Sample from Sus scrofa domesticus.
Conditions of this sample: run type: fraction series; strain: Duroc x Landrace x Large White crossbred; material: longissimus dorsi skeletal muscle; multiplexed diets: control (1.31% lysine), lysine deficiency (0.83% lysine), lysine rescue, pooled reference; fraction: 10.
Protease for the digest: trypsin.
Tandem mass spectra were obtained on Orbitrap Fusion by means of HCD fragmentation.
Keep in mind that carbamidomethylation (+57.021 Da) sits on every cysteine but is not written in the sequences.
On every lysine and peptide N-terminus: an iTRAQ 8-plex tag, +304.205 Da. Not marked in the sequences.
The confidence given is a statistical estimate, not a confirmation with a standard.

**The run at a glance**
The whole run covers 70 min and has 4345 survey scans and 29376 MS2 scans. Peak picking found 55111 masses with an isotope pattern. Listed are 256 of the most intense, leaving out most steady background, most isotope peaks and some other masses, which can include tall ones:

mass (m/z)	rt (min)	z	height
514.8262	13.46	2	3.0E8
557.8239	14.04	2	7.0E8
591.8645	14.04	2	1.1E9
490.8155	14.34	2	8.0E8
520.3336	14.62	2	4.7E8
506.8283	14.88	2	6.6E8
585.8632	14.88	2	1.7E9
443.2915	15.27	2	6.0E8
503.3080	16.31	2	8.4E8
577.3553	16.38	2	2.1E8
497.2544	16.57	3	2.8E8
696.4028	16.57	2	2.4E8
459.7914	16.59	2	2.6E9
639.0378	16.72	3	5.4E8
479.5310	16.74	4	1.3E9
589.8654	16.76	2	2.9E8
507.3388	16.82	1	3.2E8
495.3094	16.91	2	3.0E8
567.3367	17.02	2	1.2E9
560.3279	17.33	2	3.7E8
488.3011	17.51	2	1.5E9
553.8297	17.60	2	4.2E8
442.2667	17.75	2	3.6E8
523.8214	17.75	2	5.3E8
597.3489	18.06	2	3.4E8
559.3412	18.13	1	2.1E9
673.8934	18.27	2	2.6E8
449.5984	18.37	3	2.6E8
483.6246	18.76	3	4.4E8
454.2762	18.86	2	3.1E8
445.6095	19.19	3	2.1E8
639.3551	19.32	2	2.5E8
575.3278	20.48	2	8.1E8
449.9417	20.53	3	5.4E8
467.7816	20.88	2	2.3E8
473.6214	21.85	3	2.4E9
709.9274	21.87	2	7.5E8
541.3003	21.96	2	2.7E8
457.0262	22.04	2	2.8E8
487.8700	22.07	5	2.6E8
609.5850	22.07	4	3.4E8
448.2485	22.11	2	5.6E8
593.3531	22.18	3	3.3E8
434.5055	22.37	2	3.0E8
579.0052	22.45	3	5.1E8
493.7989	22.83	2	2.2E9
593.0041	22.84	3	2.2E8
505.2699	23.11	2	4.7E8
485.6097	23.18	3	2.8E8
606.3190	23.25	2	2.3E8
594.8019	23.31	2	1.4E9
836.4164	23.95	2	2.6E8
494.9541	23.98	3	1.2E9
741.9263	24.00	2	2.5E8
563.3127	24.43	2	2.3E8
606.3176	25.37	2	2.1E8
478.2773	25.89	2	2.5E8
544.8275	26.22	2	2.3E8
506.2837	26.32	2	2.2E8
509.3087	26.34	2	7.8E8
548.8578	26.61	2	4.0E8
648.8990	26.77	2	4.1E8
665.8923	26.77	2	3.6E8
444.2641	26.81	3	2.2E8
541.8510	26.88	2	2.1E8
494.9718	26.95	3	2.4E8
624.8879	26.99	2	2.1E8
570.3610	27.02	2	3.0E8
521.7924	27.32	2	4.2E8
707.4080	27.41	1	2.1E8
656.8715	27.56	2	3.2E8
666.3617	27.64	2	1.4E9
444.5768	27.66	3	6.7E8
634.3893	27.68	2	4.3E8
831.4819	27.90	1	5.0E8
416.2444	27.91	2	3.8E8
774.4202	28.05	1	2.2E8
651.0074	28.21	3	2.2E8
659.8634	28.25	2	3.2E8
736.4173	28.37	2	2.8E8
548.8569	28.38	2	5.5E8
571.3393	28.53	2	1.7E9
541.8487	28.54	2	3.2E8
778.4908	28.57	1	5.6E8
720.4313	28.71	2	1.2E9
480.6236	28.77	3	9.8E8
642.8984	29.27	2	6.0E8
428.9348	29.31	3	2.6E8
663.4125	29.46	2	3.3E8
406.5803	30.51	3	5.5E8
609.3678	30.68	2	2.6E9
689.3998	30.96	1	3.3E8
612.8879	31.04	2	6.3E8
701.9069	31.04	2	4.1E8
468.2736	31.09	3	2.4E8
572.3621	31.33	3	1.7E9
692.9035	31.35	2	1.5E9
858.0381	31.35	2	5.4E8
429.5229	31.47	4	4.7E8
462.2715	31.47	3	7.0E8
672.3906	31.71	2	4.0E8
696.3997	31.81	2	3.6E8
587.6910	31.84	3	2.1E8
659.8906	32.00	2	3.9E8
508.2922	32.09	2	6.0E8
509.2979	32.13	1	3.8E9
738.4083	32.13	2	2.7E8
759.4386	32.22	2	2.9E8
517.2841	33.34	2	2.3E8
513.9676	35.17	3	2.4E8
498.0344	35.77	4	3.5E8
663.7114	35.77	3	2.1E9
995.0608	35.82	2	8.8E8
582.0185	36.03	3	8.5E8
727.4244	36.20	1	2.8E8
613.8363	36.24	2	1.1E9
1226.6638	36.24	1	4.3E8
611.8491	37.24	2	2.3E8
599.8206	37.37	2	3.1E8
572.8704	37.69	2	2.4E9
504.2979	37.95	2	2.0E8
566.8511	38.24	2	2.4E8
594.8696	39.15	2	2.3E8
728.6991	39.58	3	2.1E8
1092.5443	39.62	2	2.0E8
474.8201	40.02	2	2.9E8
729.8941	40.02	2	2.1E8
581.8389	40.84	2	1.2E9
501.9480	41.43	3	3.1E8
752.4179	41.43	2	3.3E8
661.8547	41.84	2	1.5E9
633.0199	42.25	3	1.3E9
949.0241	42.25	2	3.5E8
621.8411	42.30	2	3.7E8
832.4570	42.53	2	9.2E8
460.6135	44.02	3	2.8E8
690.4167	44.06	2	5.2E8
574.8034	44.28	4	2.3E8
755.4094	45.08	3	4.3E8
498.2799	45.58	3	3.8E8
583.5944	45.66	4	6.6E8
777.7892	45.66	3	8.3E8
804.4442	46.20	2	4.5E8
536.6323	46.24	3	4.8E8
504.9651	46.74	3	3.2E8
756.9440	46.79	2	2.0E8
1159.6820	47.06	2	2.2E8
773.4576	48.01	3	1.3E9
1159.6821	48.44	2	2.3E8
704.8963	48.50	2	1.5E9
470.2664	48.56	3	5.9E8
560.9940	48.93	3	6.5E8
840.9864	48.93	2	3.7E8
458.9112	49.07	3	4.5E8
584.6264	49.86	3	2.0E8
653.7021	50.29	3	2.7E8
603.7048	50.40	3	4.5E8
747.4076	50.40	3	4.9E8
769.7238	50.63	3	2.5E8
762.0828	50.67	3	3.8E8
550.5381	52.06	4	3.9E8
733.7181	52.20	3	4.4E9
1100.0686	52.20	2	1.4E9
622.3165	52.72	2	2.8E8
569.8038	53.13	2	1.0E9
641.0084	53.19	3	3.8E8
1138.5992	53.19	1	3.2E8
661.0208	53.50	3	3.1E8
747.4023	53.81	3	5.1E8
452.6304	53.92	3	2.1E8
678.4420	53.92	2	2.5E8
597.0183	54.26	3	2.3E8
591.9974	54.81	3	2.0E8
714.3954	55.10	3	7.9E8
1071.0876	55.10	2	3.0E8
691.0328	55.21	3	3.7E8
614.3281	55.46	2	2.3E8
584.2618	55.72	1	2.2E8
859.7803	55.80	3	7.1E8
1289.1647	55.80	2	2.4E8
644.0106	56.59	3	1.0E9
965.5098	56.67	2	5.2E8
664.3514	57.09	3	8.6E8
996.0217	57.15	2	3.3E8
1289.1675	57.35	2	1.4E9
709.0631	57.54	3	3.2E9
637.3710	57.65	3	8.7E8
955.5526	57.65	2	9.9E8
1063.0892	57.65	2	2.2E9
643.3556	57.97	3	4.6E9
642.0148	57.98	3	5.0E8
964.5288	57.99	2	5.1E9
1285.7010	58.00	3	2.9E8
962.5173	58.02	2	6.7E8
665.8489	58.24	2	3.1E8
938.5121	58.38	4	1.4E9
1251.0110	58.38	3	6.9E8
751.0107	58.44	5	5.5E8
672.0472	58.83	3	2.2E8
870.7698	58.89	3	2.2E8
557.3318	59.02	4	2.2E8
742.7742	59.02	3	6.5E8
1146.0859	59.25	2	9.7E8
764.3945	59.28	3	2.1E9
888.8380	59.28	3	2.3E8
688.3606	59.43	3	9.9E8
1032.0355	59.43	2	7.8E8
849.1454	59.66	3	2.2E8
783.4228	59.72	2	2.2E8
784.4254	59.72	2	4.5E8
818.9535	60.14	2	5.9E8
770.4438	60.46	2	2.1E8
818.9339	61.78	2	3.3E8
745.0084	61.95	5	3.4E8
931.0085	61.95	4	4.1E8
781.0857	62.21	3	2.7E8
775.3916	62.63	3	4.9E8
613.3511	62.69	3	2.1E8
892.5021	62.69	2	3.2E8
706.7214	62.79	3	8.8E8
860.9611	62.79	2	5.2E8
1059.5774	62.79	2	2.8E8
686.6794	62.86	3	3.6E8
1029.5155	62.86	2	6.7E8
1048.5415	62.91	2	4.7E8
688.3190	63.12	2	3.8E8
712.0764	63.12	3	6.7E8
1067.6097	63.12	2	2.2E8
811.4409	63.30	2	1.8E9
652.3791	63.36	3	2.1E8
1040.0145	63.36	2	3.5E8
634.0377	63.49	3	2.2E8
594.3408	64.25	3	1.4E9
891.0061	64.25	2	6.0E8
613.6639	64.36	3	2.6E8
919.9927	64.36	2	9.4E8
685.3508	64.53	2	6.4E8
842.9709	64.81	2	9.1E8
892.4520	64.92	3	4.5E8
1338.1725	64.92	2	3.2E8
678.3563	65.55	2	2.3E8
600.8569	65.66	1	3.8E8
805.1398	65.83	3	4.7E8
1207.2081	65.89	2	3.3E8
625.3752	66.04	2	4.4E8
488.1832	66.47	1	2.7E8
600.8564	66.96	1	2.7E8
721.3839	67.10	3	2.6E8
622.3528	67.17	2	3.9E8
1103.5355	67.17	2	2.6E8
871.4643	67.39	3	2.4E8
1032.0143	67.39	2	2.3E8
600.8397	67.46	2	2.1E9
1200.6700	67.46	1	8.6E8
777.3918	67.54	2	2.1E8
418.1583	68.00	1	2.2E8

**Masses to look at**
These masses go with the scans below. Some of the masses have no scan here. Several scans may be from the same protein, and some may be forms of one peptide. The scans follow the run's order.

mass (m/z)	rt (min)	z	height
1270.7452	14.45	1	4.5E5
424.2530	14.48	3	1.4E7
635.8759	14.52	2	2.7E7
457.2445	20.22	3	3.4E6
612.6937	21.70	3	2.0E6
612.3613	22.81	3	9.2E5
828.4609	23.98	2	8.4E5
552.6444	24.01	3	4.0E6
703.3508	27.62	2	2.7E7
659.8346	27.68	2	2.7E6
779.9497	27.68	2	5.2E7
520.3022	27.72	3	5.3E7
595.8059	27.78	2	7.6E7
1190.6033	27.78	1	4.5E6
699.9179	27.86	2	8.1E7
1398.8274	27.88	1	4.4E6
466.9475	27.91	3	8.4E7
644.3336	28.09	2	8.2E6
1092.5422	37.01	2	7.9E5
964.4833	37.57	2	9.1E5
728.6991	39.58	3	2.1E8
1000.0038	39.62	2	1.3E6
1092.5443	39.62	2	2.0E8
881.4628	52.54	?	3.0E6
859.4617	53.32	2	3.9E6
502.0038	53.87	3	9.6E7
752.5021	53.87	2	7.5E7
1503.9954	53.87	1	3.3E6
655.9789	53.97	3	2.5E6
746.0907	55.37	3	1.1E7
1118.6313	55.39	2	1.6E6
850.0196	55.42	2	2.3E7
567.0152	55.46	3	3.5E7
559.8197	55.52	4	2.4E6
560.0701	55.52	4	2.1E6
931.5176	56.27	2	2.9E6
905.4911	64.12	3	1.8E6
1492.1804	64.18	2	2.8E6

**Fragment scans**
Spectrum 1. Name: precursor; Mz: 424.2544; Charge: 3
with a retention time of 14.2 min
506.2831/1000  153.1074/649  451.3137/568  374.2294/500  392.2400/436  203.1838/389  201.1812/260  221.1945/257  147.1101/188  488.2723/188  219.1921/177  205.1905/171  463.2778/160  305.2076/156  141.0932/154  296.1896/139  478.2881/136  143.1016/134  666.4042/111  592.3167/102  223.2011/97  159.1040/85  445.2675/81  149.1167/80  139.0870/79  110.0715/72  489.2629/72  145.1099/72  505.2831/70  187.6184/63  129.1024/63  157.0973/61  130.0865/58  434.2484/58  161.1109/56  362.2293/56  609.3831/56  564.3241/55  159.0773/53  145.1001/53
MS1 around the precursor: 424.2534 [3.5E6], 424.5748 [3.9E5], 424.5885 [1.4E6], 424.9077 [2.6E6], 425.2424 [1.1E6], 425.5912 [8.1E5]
Candidate sequences:
* SNVGGTK (prob. 99%)
Annotation:
y3-H2O^2 296.1896
whole tag 305.2076
y5-H2O^2 374.2294
b1 392.2400
y1 451.3137
a2 478.2881
b2-H2O 488.2723
b2-NH3 489.2629
b2 506.2831
y3 609.3831
y4 666.4042

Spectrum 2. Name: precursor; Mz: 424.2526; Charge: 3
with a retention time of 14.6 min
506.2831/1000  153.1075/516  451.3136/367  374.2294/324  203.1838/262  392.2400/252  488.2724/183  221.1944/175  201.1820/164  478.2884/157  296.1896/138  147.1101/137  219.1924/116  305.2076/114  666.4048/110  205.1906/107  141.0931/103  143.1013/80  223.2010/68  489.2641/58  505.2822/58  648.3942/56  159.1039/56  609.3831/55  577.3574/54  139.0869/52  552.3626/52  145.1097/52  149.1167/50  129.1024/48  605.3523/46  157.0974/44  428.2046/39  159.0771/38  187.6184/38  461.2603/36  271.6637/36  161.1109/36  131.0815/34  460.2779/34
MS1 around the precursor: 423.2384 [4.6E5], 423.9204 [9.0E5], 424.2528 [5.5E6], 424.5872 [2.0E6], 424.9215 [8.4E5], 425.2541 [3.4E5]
The same precursor as scan 1 and at about the same time. The peaks in common include scan 1's b1, b2, y1, y3 and y4.
Candidate sequences:
* SNVGGTK (prob. 99%)
Annotation:
internal VG-CO 129.1024
internal GT-CO 131.0815
internal VG 157.0974
internal GT 159.0771
y3-H2O^2 296.1896
b1 392.2400
y1 451.3136
a2 478.2884
b2-H2O 488.2724
b2 506.2831
y2 552.3626
a3 577.3574
b3 605.3523
y3 609.3831
y4-H2O 648.3942
y4 666.4048

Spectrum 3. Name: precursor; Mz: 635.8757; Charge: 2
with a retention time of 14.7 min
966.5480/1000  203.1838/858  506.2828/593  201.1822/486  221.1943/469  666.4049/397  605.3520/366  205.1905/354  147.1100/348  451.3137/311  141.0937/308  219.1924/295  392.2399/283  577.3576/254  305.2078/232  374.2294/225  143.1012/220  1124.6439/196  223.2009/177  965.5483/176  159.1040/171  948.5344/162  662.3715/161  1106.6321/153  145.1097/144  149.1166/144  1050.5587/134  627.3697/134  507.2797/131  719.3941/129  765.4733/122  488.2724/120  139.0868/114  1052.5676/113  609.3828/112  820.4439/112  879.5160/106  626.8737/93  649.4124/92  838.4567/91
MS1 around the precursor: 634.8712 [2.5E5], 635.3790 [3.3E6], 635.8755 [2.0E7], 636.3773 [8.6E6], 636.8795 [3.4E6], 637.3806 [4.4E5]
Same neutral mass as scan 2, in a different charge state and at about the same time. Recurring here: that scan's b1, b2, b3, y1, y3 and y4.
Candidate sequences:
* SNVGGTK (prob. 99%)
Annotation:
whole tag 305.2078
y5-H2O^2 374.2294
b1 392.2399
y1 451.3137
b2-H2O 488.2724
b2 506.2828
a3 577.3576
b3 605.3520
y3 609.3828
precursor-H2O^2 626.8737
precursor-NH3^2 627.3697
b4 662.3715
y4 666.4049
b5 719.3941
y5 765.4733
b6 820.4439
y6 879.5160

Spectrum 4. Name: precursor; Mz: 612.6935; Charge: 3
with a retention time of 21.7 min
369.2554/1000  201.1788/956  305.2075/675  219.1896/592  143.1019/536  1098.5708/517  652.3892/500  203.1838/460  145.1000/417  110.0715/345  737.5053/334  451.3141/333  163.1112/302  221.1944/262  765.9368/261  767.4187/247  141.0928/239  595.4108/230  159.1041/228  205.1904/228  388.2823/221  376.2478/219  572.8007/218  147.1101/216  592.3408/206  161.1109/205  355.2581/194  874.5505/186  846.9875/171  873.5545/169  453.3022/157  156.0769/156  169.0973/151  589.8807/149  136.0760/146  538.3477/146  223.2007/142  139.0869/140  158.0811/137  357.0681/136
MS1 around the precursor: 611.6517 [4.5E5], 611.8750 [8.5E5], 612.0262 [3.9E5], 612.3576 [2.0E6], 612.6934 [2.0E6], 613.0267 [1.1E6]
Candidate sequences:
* KPAYDGGSK isolated at M+1 (prob. 99%)
Annotation:
Y immonium 136.0760
b1^2 369.2554
y1 451.3141
b3^2 453.3022
y2 538.3477
b5^2 592.3408
y4 652.3892
b1 737.5053
y5 767.4187
y8 1098.5708

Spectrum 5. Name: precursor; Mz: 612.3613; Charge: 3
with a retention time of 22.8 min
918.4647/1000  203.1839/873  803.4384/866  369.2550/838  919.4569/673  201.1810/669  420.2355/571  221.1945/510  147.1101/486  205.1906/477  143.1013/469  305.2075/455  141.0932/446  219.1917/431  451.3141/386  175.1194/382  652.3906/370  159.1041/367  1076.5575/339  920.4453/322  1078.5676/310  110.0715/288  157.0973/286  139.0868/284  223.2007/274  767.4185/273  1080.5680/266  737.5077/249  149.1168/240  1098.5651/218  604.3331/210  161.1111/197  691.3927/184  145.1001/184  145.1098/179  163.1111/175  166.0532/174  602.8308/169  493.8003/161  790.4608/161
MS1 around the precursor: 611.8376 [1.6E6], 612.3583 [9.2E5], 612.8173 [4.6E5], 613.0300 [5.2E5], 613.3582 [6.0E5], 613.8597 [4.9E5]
Candidate sequences:
* KPAYDGGSK (prob. 99%)
Annotation:
b1^2 369.2550
y1 451.3141
y4 652.3906
b1 737.5077
y5 767.4185
y8-H2O 1080.5680
y8 1098.5651

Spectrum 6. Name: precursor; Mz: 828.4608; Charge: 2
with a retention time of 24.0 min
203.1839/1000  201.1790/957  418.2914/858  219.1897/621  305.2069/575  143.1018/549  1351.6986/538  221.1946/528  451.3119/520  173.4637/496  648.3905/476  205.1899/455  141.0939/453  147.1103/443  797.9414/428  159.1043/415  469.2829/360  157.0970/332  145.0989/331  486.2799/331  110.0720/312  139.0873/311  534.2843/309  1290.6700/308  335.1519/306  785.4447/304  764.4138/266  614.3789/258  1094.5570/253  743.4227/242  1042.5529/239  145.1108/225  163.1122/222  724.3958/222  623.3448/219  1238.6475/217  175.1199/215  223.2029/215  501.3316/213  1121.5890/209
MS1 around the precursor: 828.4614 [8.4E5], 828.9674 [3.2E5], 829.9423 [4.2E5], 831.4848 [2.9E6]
Candidate sequences:
* LTEHQEYK (prob. 99%)
Annotation:
H immonium 110.0720
b1 418.2914
y1 451.3119
b2-H2O 501.3316
y2 614.3789
b3 648.3905
y3 743.4227
b4 785.4447
b6 1042.5529
y7 1238.6475

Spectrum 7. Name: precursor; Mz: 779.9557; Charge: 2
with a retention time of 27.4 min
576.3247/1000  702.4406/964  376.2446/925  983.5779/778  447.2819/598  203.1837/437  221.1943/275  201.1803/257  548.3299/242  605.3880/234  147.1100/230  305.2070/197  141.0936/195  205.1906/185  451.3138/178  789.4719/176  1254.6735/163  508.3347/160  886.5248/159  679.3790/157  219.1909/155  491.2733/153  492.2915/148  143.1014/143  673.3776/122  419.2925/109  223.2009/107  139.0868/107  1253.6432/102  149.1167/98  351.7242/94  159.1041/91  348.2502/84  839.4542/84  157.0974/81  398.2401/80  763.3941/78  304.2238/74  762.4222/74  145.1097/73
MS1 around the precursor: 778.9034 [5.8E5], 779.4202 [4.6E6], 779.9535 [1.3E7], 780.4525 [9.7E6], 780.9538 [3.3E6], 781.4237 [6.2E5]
Candidate sequences:
* AAEPPSPPGK (prob. 99%)
Annotation:
a1 348.2502
b1 376.2446
a2 419.2925
b2 447.2819
y1 451.3138
y7^2 492.2915
y2 508.3347
a3 548.3299
b3 576.3247
y3 605.3880
b4 673.3776
y4 702.4406
y5 789.4719
b6-H2O 839.4542
y6 886.5248
y7 983.5779

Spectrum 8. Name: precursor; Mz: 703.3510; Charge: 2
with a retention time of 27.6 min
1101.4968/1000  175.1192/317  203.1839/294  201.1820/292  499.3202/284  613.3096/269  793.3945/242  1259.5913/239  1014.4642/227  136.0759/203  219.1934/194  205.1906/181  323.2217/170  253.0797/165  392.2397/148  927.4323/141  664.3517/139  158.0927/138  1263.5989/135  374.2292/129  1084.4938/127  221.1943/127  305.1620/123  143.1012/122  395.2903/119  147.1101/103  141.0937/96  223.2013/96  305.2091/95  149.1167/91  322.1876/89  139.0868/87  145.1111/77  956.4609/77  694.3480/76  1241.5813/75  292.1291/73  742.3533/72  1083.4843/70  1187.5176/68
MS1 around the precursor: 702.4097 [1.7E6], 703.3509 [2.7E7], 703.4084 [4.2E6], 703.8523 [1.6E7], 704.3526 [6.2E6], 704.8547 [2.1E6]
Candidate sequences:
* SSGQEYQFR (prob. 99%)
Annotation:
Y immonium 136.0759
y1-NH3 158.0927
y1 175.1192
y2-NH3 305.1620
y2 322.1876
y4 613.3096
b4 664.3517
precursor-H2O^2 694.3480
y5 742.3533
b5 793.3945
y7 927.4323
b6 956.4609
y8 1014.4642

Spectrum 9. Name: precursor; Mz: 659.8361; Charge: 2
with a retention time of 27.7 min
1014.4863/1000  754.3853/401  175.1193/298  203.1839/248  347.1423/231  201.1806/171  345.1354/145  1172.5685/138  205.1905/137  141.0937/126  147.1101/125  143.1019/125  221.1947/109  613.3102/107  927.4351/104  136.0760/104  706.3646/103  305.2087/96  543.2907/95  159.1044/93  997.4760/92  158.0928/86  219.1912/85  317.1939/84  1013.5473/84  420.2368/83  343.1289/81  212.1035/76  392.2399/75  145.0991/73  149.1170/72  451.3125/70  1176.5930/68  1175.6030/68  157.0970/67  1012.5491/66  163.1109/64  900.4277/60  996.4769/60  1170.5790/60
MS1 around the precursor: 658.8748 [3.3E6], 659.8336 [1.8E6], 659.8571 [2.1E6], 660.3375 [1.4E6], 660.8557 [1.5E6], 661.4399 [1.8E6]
Compared with scan 8, this peptide measures about 87.03 Da lighter. The peaks in common include that scan's y1, y4 and y7. Moved by the same mass: that scan's b5 to 706.3646 (b4 here).
Candidate sequences:
* SGQEYQFR (prob. 95%)
Annotation:
Y immonium 136.0760
y1-NH3 158.0928
y1 175.1193
b1 392.2399
y4 613.3102
b4 706.3646
y7 927.4351
b6 997.4760

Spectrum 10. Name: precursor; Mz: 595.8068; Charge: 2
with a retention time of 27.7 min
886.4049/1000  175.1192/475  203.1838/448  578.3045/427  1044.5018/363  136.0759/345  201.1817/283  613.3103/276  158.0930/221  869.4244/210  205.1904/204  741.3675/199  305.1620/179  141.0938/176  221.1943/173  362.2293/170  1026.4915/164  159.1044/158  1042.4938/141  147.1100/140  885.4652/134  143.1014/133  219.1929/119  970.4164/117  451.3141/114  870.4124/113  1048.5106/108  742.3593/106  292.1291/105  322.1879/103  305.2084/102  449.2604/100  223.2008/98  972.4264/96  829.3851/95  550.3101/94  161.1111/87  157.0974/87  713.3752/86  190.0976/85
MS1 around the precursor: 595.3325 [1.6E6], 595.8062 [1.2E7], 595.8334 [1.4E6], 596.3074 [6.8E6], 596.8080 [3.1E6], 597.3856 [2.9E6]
Candidate sequences:
* GSEYQFR (prob. 99%)
Annotation:
Y immonium 136.0759
y1-NH3 158.0930
y1 175.1192
y2-NH3 305.1620
y2 322.1879
b1 362.2293
b2 449.2604
a3 550.3101
b3 578.3045
y4 613.3103
a4 713.3752
b4 741.3675
y5 742.3593
y6 829.3851
b5 869.4244

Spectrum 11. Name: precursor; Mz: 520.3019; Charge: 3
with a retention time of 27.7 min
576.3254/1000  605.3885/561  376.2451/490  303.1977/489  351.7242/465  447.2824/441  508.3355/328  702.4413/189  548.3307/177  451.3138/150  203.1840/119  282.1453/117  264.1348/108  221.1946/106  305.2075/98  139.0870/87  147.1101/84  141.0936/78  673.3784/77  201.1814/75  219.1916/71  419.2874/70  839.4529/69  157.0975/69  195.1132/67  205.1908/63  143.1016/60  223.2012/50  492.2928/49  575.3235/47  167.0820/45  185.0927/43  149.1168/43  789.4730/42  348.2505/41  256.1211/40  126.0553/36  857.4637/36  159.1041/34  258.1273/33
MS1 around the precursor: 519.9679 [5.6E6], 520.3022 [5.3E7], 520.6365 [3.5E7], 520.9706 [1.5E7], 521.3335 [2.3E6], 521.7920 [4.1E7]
Same neutral mass as scan 7, in a different charge state and at about the same time. Shared peaks include that scan's b3, b4, y1, y2, y3, y4, y5 and y7^2.
Candidate sequences:
* AAEPPSPPGK (prob. 99%)
Annotation:
internal PS-CO 157.0975
internal PS-H2O 167.0820
internal PS 185.0927
internal PP 195.1132
internal PPS-H2O 264.1348
internal PPS 282.1453
y3^2 303.1977
a1 348.2505
y4^2 351.7242
b1 376.2451
a2 419.2874
b2 447.2824
y1 451.3138
y7^2 492.2928
y2 508.3355
a3 548.3307
b3 576.3254
y3 605.3885
b4 673.3784
y4 702.4413
y5 789.4730
b6-H2O 839.4529
b6 857.4637

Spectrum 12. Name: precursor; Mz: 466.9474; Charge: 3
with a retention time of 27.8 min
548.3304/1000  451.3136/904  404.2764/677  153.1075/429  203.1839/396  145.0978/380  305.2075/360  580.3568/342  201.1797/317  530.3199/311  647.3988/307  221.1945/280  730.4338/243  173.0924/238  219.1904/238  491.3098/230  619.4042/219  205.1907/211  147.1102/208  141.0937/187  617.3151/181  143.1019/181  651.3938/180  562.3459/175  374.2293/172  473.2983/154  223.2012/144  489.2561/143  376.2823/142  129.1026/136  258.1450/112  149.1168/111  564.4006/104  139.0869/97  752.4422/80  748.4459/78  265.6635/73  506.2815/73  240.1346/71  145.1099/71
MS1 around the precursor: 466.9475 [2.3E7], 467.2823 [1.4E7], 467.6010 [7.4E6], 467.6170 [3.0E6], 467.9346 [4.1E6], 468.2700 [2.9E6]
Candidate sequences:
* VSGVTAEK (prob. 99%)
Annotation:
internal TA-CO 145.0978
internal TA 173.0924
internal GVT-H2O 240.1346
internal GVT 258.1450
a1 376.2823
b1 404.2764
y1 451.3136
b2-H2O 473.2983
b2 491.3098
b3-H2O 530.3199
b3 548.3304
y2-H2O 562.3459
y2 580.3568
a4 619.4042
b4 647.3988
y3 651.3938
b5-H2O 730.4338
b5 748.4459
y4 752.4422

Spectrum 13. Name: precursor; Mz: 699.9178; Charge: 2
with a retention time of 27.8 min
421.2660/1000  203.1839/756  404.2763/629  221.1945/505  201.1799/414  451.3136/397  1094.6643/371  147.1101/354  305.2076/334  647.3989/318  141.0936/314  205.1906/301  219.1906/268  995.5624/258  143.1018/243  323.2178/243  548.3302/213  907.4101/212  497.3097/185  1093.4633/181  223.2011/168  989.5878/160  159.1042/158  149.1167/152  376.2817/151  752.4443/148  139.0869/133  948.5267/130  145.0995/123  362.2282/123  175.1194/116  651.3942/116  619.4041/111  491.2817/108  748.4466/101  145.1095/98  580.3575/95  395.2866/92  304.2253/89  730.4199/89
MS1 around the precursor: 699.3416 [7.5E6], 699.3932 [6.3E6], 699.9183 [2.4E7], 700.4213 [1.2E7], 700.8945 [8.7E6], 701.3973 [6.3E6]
Same neutral mass as scan 12, at another charge and at about the same time. Shared peaks include that scan's b1, b3, b4, b5, y1, y2, y3 and y4.
Candidate sequences:
* VSGVTAEK (prob. 99%)
Annotation:
a1 376.2817
b1 404.2763
y1 451.3136
b3 548.3302
y2 580.3575
a4 619.4041
b4 647.3989
y3 651.3942
b5 748.4466
y4 752.4443
b7 948.5267
y7 995.5624

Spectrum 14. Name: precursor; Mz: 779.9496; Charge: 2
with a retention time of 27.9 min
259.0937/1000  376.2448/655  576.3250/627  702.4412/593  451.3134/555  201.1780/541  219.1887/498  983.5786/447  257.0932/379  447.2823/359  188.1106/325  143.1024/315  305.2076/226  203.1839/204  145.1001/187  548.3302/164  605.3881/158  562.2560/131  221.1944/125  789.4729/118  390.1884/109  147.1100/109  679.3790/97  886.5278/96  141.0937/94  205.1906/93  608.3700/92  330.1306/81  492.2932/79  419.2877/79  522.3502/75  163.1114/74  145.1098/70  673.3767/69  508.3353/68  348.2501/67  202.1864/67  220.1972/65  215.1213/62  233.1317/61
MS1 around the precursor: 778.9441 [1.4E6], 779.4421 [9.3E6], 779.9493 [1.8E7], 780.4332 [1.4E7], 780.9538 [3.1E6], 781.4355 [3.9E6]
Same neutral mass as scan 11, at another charge and at about the same time. Shared peaks include scan 11's b3, b4, y1, y2, y3, y4, y5 and y7^2.
Candidate sequences:
* AAEPPSPPGK (prob. 99%)
Annotation:
whole tag 305.2076
a1 348.2501
b1 376.2448
a2 419.2877
b2 447.2823
y1 451.3134
y7^2 492.2932
y2 508.3353
a3 548.3302
b3 576.3250
y3 605.3881
b4 673.3767
y4 702.4412
y5 789.4729
y6 886.5278
y7 983.5786

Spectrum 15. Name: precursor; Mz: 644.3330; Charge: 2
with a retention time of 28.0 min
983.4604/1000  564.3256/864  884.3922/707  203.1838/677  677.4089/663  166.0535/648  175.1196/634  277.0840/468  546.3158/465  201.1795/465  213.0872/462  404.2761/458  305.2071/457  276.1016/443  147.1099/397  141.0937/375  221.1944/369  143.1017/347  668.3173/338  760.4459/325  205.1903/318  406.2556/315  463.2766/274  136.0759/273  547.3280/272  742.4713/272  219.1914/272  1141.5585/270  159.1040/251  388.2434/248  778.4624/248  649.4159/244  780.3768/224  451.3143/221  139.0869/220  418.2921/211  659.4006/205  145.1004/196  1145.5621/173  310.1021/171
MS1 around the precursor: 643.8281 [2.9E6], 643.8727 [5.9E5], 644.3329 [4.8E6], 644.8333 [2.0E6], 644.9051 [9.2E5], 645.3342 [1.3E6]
Candidate sequences:
* VSECYVAR (prob. 98%)
Annotation:
Y immonium 136.0759
y1 175.1196
b1 404.2761
y5 668.3173
b4 780.3768
y7 884.3922

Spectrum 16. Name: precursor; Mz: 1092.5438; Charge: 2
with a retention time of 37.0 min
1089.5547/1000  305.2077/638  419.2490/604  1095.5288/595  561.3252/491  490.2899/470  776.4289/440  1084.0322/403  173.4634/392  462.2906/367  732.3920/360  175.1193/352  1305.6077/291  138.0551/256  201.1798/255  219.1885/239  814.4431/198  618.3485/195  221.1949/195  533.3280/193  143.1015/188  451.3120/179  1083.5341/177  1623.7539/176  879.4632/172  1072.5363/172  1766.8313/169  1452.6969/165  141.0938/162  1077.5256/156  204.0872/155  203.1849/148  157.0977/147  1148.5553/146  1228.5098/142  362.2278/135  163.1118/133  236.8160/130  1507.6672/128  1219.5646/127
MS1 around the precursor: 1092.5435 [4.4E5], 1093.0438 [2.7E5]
Candidate sequences:
* NAAGNFSEPSESTGAITAR (prob. 99%)
Annotation:
y1 175.1193
b1 419.2490
a2 462.2906
b2 490.2899
a3 533.3280
b3 561.3252
b4 618.3485
b5 732.3920
y8 776.4289
b6 879.4632
y11-NH3 1072.5363
b8-H2O 1077.5256
precursor-H2O^2 1083.5341
precursor-NH3^2 1084.0322
y11 1089.5547
b8 1095.5288
y13 1305.6077
y14 1452.6969
y16 1623.7539

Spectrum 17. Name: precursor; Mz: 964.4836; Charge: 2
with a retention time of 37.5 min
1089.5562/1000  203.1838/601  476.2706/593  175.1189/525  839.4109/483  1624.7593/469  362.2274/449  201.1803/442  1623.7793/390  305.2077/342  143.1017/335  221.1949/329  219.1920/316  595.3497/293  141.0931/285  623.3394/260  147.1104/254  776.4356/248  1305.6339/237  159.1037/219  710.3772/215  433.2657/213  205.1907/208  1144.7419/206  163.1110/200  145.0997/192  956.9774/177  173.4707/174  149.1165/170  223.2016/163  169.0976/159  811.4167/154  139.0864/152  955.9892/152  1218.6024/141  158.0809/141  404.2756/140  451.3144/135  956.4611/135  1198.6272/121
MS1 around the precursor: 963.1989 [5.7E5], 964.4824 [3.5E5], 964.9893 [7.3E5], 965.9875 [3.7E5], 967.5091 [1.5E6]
Against scan 16, this peptide measures about 256.12 Da lighter. Shared peaks include that scan's y1, y8, y11 and y13. Shifted by that mass: scan 16's b4 to 362.2274 (b1 here), b5 to 476.2706 (b2 here), b6 to 623.3394 (b3 here), b8 to 839.4109 (b5 here).
Candidate sequences:
* GNFSEPSESTGAITAR (prob. 90%)
Annotation:
y1 175.1189
b1 362.2274
b2 476.2706
a3 595.3497
b3 623.3394
b4 710.3772
y8 776.4356
b5 839.4109
precursor-NH3^2 955.9892
y11 1089.5562
y12 1218.6024
y13 1305.6339

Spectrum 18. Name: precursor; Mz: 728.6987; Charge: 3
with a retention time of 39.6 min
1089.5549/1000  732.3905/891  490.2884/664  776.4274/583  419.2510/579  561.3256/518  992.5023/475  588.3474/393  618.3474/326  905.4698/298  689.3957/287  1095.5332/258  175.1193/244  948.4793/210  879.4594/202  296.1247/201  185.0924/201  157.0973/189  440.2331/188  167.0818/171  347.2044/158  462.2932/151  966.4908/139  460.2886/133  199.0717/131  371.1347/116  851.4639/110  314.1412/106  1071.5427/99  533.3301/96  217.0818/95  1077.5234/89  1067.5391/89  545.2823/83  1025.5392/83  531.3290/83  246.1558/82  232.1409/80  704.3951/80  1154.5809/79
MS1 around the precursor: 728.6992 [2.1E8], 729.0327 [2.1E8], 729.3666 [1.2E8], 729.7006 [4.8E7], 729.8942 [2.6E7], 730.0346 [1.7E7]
The same neutral mass as scan 16, in a different charge state, but 3 min later. Recurring here: scan 16's b3, b4, b5, b6, b8, y1, y8 and y11.
Candidate sequences:
* NAAGNFSEPSESTGAITAR (prob. 99%)
Annotation:
internal PS-CO 157.0973
internal PS-H2O 167.0818
y1 175.1193
internal PS 185.0924
internal SE-H2O 199.0717
internal SE 217.0818
y2 246.1558
y3 347.2044
b1 419.2510
y4 460.2886
a2 462.2932
b2 490.2884
y5 531.3290
a3 533.3301
y11^2 545.2823
b3 561.3256
y6 588.3474
b4 618.3474
y7 689.3957
a5 704.3951
b5 732.3905
y8 776.4274
a6 851.4639
b6 879.4594
y9 905.4698
b7-H2O 948.4793
b7 966.4908
y10 992.5023
a8 1067.5391
y11-H2O 1071.5427
b8-H2O 1077.5234
y11 1089.5549
b8 1095.5332

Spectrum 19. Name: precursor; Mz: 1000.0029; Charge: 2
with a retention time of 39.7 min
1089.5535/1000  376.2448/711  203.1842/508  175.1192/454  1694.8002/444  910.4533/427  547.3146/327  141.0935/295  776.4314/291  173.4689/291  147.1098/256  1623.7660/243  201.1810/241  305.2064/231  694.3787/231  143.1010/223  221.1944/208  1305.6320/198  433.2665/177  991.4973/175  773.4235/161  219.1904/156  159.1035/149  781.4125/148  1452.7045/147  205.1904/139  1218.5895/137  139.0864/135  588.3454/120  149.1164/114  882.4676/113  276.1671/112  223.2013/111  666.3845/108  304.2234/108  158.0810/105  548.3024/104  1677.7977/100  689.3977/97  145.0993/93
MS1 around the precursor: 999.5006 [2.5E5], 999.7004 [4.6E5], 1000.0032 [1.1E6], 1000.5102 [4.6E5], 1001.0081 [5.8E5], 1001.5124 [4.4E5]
Against scan 17, the neutral mass is about 71.04 Da heavier. Shared peaks include that scan's y1, y8, y11, y12 and y13. Moved by the same mass: scan 17's b1 to 433.2665 (b2 here), b2 to 547.3146 (b3 here), b3 to 694.3787 (b4 here), b4 to 781.4125 (b5 here), b5 to 910.4533 (b6 here).
Candidate sequences:
* AGNFSEPSESTGAITAR (prob. 99%)
Annotation:
y1 175.1192
b1 376.2448
b2 433.2665
b3 547.3146
y6 588.3454
a4 666.3845
y7 689.3977
b4 694.3787
y8 776.4314
b5 781.4125
a6 882.4676
b6 910.4533
precursor-NH3^2 991.4973
y11 1089.5535
y12 1218.5895
y13 1305.6320
y14 1452.7045
y16 1623.7660

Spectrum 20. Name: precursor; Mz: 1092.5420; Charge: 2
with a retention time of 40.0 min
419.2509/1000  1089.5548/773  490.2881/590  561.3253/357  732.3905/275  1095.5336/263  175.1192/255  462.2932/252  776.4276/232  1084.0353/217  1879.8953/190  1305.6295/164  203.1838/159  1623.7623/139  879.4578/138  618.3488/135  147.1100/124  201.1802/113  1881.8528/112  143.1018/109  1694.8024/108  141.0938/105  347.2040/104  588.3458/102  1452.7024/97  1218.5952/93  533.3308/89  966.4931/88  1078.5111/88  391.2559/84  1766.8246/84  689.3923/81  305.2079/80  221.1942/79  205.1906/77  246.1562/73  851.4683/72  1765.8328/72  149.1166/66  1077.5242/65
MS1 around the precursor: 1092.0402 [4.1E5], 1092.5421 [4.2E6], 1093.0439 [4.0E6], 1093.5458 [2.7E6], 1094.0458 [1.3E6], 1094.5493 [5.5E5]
Same precursor as scan 16, but 3 min later. Recurring here: that scan's b6, b8, y1, y8, y11, y13, y14 and y16.
Candidate sequences:
* NAAGNFSEPSESTGAITAR (prob. 99%)
Annotation:
y1 175.1192
y2 246.1562
y3 347.2040
a1 391.2559
b1 419.2509
a2 462.2932
b2 490.2881
a3 533.3308
b3 561.3253
y6 588.3458
b4 618.3488
y7 689.3923
b5 732.3905
y8 776.4276
a6 851.4683
b6 879.4578
b7 966.4931
b8-H2O 1077.5242
b8-NH3 1078.5111
precursor-NH3^2 1084.0353
y11 1089.5548
b8 1095.5336
y12 1218.5952
y13 1305.6295
y14 1452.7024
y16 1623.7623
y17 1694.8024
y18 1765.8328
y18 M+1 1766.8246

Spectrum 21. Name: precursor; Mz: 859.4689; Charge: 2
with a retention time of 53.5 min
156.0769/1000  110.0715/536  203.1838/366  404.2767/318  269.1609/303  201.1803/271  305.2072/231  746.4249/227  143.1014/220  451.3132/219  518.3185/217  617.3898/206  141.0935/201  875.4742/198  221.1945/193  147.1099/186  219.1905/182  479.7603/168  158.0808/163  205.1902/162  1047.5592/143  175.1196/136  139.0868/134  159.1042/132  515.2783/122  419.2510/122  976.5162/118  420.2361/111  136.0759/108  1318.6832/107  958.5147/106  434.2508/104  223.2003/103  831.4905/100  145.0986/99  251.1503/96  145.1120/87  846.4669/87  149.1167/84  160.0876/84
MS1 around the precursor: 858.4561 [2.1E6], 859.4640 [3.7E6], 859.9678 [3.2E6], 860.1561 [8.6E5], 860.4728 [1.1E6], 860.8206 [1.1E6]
Candidate sequences:
* VNVEETATSTILH (prob. 99%)
Annotation:
H immonium 110.0715
y1 156.0769
y2-H2O 251.1503
y2 269.1609
b1 404.2767
b2 518.3185
b3 617.3898
b4 746.4249
b5 875.4742
b6-H2O 958.5147
b6 976.5162
b7 1047.5592
b10-H2O 1318.6832

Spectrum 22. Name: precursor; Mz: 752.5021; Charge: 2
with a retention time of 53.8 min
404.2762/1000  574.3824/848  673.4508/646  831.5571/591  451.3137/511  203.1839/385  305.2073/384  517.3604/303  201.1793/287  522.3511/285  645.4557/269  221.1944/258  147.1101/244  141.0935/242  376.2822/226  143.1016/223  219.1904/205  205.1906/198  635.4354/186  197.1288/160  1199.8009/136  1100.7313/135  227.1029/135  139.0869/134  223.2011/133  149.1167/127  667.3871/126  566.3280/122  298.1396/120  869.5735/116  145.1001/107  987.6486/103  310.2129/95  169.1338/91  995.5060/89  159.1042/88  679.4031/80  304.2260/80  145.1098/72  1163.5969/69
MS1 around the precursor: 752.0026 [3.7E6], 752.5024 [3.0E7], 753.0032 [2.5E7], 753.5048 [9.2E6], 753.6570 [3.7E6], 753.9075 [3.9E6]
Candidate sequences:
* VLGVPVIAK (prob. 99%)
Annotation:
internal VP-CO 169.1338
internal VP 197.1288
internal PVI 310.2129
a1 376.2822
b1 404.2762
y1 451.3137
b2 517.3604
y2 522.3511
b3 574.3824
y3 635.4354
a4 645.4557
b4 673.4508
y5 831.5571
b6 869.5735
y7 987.6486
y8 1100.7313

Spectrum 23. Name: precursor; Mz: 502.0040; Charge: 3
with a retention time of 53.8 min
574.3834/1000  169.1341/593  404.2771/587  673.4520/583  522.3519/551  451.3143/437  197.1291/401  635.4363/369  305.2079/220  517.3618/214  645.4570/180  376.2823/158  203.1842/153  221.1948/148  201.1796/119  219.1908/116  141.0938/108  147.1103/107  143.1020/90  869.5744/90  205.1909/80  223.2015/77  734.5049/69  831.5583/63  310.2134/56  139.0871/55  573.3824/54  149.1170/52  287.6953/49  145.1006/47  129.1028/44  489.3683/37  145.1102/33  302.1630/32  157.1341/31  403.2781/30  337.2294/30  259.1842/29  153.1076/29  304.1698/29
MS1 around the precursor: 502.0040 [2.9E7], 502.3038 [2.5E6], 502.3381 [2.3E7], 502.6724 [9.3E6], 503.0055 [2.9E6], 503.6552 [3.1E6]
Same neutral mass as scan 22, in a different charge state and at about the same time. Recurring here: that scan's b2, b3, b4, b6, y1, y2, y3 and y5.
Candidate sequences:
* VLGVPVIAK (prob. 99%)
Annotation:
internal VP-CO 169.1341
internal VP 197.1291
internal PVI 310.2134
a1 376.2823
b1 404.2771
y1 451.3143
a2 489.3683
b2 517.3618
y2 522.3519
b3 574.3834
y3 635.4363
a4 645.4570
b4 673.4520
y4 734.5049
y5 831.5583
b6 869.5744

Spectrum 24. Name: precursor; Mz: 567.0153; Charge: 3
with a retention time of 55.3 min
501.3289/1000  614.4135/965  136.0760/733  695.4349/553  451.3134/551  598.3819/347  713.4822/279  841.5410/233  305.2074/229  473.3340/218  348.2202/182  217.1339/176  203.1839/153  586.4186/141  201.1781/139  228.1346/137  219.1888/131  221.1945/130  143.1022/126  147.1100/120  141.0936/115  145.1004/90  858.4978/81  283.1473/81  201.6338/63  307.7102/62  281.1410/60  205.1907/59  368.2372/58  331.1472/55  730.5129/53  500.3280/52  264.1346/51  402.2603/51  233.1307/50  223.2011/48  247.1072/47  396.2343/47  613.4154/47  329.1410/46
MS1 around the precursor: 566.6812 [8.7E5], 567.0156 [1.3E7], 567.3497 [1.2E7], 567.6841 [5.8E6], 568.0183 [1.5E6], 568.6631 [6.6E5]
Candidate sequences:
* PVIVQYPFK (prob. 99%)
Annotation:
Y immonium 136.0760
internal VQ 228.1346
y3^2 348.2202
b1 402.2603
y1 451.3134
a2 473.3340
b2 501.3289
a3 586.4186
y2 598.3819
b3 614.4135
y3 695.4349
b4 713.4822
b5 841.5410
y4 858.4978

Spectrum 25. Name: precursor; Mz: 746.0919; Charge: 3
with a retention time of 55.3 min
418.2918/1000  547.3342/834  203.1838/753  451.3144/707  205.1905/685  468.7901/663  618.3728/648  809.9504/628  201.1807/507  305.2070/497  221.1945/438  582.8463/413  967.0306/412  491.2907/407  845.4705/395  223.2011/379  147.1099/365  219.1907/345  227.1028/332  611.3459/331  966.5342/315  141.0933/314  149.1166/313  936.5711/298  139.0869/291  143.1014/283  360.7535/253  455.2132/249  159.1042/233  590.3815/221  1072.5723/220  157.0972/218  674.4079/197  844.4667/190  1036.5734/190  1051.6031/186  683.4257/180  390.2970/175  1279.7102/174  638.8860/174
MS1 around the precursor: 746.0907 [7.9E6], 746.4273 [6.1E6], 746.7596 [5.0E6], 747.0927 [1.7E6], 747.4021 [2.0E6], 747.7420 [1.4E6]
Candidate sequences:
* LEAPELDLDSELRK (prob. 99%)
Annotation:
internal PE 227.1028
y3^2 360.7535
a1 390.2970
b1 418.2918
y1 451.3144
internal PELD 455.2132
y5^2 468.7901
b2 547.3342
y7^2 582.8463
a3 590.3815
b3 618.3728
y11^2 809.9504
b5 844.4667
y12^2 845.4705
y5 936.5711
y6 1051.6031
b7 1072.5723
y8 1279.7102

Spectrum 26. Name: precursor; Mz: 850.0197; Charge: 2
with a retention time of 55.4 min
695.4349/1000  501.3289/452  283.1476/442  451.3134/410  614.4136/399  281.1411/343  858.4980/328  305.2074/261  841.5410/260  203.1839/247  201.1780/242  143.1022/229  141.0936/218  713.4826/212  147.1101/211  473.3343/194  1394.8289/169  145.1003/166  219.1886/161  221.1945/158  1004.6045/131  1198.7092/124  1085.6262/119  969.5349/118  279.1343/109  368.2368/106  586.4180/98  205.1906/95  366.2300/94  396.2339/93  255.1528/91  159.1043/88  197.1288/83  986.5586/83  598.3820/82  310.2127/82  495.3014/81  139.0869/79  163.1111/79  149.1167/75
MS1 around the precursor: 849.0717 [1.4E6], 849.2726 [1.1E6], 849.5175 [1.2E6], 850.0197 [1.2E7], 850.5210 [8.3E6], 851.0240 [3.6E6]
The same neutral mass as scan 24, in a different charge state and at about the same time. The peaks in common include scan 24's b2, b3, b4, b5, y1, y2, y3 and y4.
Candidate sequences:
* PVIVQYPFK (prob. 99%)
Annotation:
y1 451.3134
a2 473.3343
b2 501.3289
a3 586.4180
y2 598.3820
b3 614.4136
y3 695.4349
b4 713.4826
b5 841.5410
y4 858.4980
y5-NH3 969.5349
y5 986.5586
b6 1004.6045
y6 1085.6262
y7 1198.7092

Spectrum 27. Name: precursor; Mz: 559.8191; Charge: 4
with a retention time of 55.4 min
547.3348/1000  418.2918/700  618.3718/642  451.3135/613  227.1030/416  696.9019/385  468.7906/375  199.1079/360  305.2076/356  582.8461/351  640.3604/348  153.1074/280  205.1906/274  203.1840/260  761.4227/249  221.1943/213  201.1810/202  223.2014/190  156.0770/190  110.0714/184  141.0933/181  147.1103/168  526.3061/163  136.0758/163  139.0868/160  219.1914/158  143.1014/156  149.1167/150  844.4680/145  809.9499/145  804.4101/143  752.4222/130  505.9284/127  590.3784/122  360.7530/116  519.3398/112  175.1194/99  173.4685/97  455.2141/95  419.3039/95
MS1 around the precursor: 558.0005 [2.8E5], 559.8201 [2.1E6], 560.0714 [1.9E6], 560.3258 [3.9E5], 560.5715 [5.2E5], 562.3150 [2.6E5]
Same neutral mass as scan 25, in a different charge state and at about the same time. The peaks in common include that scan's b2, b3, b5, y1, y3^2, y5^2, y7^2 and y11^2.
Candidate sequences:
* LEAPELDLDSELRK (prob. 99%)
Annotation:
internal PE-CO 199.1079
internal PE 227.1030
y3^2 360.7530
b1 418.2918
y1 451.3135
internal PELD 455.2141
y5^2 468.7906
a2 519.3398
y6^2 526.3061
b2 547.3348
y7^2 582.8461
a3 590.3784
b3 618.3718
y8^2 640.3604
y9^2 696.9019
y10-H2O^2 752.4222
y10^2 761.4227
y11^2 809.9499
b5 844.4680

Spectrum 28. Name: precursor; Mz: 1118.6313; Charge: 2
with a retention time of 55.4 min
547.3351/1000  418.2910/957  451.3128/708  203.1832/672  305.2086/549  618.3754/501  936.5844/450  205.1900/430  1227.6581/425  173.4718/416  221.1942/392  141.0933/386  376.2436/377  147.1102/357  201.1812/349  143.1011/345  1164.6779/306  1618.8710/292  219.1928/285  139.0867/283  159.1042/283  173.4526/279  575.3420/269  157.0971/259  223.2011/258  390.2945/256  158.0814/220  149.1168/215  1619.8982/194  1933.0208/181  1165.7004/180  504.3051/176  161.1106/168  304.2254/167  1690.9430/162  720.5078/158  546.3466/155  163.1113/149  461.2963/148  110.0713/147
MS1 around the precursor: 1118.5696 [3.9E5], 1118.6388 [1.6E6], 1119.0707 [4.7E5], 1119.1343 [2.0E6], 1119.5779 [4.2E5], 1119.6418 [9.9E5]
The same neutral mass as scan 27, at another charge and at about the same time. Shared peaks include that scan's b1, b2, b3 and y1.
Candidate sequences:
* LEAPELDLDSELRK (prob. 99%)
Annotation:
whole tag 305.2086
a1 390.2945
b1 418.2910
y1 451.3128
b2 547.3351
b3 618.3754
y3 720.5078
y5 936.5844
y7 1164.6779
y11 1618.8710

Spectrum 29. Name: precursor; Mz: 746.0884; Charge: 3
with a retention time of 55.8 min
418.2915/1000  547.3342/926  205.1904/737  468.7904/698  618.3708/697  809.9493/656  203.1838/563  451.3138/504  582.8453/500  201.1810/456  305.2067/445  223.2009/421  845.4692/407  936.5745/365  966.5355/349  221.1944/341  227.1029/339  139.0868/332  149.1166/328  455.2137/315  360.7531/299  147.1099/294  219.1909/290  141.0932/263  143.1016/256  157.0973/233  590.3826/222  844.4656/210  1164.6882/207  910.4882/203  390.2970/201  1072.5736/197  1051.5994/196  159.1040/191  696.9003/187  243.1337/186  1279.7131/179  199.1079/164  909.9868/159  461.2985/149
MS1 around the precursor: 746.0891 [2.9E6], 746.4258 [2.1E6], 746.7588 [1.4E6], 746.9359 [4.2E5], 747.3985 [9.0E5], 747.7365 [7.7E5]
Same neutral mass as scan 27, at another charge and at about the same time. The peaks in common include scan 27's b3, b5, y1, y3^2, y5^2, y7^2, y9^2 and y11^2.
Candidate sequences:
* LEAPELDLDSELRK (prob. 99%)
Annotation:
internal PE-CO 199.1079
internal PE 227.1029
internal EL 243.1337
y3^2 360.7531
a1 390.2970
b1 418.2915
y1 451.3138
internal PELD 455.2137
y5^2 468.7904
b2 547.3342
y7^2 582.8453
a3 590.3826
b3 618.3708
y9^2 696.9003
y11^2 809.9493
b5 844.4656
y12^2 845.4692
y13^2 909.9868
y13^2 M+1 910.4882
y5 936.5745
y6 1051.5994
b7 1072.5736
y7 1164.6882
y8 1279.7131

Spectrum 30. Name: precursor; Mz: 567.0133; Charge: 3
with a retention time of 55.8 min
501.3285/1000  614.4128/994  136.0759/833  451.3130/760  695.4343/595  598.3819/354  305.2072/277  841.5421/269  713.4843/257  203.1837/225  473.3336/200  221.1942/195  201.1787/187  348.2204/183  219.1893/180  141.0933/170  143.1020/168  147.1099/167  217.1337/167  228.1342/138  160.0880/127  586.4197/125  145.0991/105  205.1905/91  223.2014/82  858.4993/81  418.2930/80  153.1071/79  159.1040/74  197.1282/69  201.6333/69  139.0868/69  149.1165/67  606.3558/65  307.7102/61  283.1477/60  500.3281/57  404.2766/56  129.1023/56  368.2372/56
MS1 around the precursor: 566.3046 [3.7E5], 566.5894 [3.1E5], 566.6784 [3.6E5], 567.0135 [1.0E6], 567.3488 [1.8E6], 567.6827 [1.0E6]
The same precursor as scan 24 and at about the same time. The peaks in common include scan 24's b3, b4, b5, y1, y2, y3, y3^2 and y4.
Candidate sequences:
* PVIVQYPFK (prob. 99%)
Annotation:
Y immonium 136.0759
internal VQ 228.1342
y3^2 348.2204
y1 451.3130
a2 473.3336
b2 501.3285
a3 586.4197
y2 598.3819
b3 614.4128
y3 695.4343
b4 713.4843
b5 841.5421
y4 858.4993

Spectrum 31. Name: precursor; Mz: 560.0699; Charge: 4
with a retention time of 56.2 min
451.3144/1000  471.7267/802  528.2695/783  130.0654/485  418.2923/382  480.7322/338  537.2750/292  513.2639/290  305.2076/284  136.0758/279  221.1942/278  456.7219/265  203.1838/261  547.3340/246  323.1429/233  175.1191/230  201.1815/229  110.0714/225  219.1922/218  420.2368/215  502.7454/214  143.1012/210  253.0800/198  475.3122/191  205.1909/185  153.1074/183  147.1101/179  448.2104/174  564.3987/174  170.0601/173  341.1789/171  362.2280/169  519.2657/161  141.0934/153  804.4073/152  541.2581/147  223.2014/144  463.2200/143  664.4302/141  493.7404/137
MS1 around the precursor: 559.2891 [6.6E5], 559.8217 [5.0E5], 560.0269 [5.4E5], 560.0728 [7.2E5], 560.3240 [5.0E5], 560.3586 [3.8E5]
Candidate sequences:
* LETAM[Oxidation]VHWTRQIK (prob. 25%)
* LEAPELDLDSELRK isolated at M+1 (prob. 15%)
* something unlisted (prob. 60%)
Another sequence also explains some of the peaks.
Annotation for the first candidate:
H immonium 110.0714
whole tag 305.2076
b1 418.2923
y1 451.3144
b2 547.3340
y2 564.3987

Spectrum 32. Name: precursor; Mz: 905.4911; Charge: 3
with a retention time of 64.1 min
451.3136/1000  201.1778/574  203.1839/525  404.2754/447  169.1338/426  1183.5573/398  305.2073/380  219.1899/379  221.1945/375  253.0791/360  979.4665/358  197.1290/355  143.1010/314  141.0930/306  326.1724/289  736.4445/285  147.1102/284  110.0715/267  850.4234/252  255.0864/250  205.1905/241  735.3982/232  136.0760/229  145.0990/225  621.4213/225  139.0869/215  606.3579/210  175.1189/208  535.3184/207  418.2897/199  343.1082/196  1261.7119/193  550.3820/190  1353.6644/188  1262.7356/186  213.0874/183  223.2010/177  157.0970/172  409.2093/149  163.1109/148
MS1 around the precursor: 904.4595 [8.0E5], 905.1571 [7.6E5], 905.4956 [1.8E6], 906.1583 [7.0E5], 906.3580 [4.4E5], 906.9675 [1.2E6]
Candidate sequences:
* VMAEN[Deamidated]EFGIGVPVETVDAVK isolated at M+1 (prob. 90%)
Annotation:
b1 404.2754
y1 451.3136
b2 535.3184
y2 550.3820
b3 606.3579
y3 621.4213
b4 735.3982
y4 736.4445
b5 850.4234
b6 979.4665
b8 1183.5573
y9 1261.7119
b10 1353.6644

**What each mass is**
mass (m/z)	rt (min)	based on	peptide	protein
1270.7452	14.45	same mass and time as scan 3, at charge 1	SNVGGTK	Titin (A0A480SN35)
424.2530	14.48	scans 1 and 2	SNVGGTK	Titin (A0A480SN35)
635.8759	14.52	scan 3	SNVGGTK	Titin (A0A480SN35)
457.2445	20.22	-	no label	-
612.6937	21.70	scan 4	KPAYDGGSK isolated at M+1	Titin (A0A480SN35)
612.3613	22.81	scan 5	KPAYDGGSK	Titin (A0A480SN35)
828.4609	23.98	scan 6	LTEHQEYK	Titin (A0A480SN35)
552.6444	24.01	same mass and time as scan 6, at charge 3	LTEHQEYK	Titin (A0A480SN35)
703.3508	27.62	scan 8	SSGQEYQFR	Titin (A0A480SN35)
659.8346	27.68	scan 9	SGQEYQFR	Titin (A0A480SN35)
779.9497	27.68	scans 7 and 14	AAEPPSPPGK	Titin (A0A480SN35)
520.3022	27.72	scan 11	AAEPPSPPGK	Titin (A0A480SN35)
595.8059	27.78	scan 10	GSEYQFR	Titin (A0A480SN35)
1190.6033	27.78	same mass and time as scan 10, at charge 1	GSEYQFR	Titin (A0A480SN35)
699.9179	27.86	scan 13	VSGVTAEK	Titin (A0A480SN35)
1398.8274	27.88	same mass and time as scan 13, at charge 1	VSGVTAEK	Titin (A0A480SN35)
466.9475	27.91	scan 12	VSGVTAEK	Titin (A0A480SN35)
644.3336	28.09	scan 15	VSECYVAR	Titin (A0A480SN35)
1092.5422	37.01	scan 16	NAAGNFSEPSESTGAITAR	Titin (A0A480SN35)
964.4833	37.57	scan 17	GNFSEPSESTGAITAR	Titin (A0A480SN35)
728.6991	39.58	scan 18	NAAGNFSEPSESTGAITAR	Titin (A0A480SN35)
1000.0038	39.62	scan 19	AGNFSEPSESTGAITAR	Titin (A0A480SN35)
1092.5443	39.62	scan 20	NAAGNFSEPSESTGAITAR	Titin (A0A480SN35)
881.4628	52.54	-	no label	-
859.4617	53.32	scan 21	VNVEETATSTILH	Titin (A0A480SN35)
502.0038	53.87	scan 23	VLGVPVIAK	Titin (A0A480SN35)
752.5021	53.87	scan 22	VLGVPVIAK	Titin (A0A480SN35)
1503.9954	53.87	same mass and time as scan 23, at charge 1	VLGVPVIAK	Titin (A0A480SN35)
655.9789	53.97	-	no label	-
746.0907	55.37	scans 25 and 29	LEAPELDLDSELRK	Titin (A0A480SN35)
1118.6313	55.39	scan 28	LEAPELDLDSELRK	Titin (A0A480SN35)
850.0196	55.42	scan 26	PVIVQYPFK	Titin (A0A480SN35)
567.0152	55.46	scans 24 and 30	PVIVQYPFK	Titin (A0A480SN35)
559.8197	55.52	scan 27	LEAPELDLDSELRK	Titin (A0A480SN35)
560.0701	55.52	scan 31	LETAM[Oxidation]VHWTRQIK (only a guess)	-
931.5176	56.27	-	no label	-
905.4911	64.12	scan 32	VMAEN[Deamidated]EFGIGVPVETVDAVK isolated at M+1	Titin (A0A480SN35)
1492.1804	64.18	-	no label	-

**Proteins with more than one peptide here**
- Scans 1, 2, 3, 4, 5, 6, 7, 8, 9, 10, 11, 12, 13, 14, 15, 16, 17, 18, 19, 20, 21, 22, 23, 24, 25, 26, 27, 28, 29, 30 and 32: 17 peptides of Titin (A0A480SN35). These scans cover residues 18760-18767, 18794-18807, 18964-18993, 19051-19059, 19073-19081, 19133-19145, 19247-19253, 19270-19278, 19368-19375, 19400-19408, 19456-19474, 19559-19565 and 19586-19593 of its 28113 residues.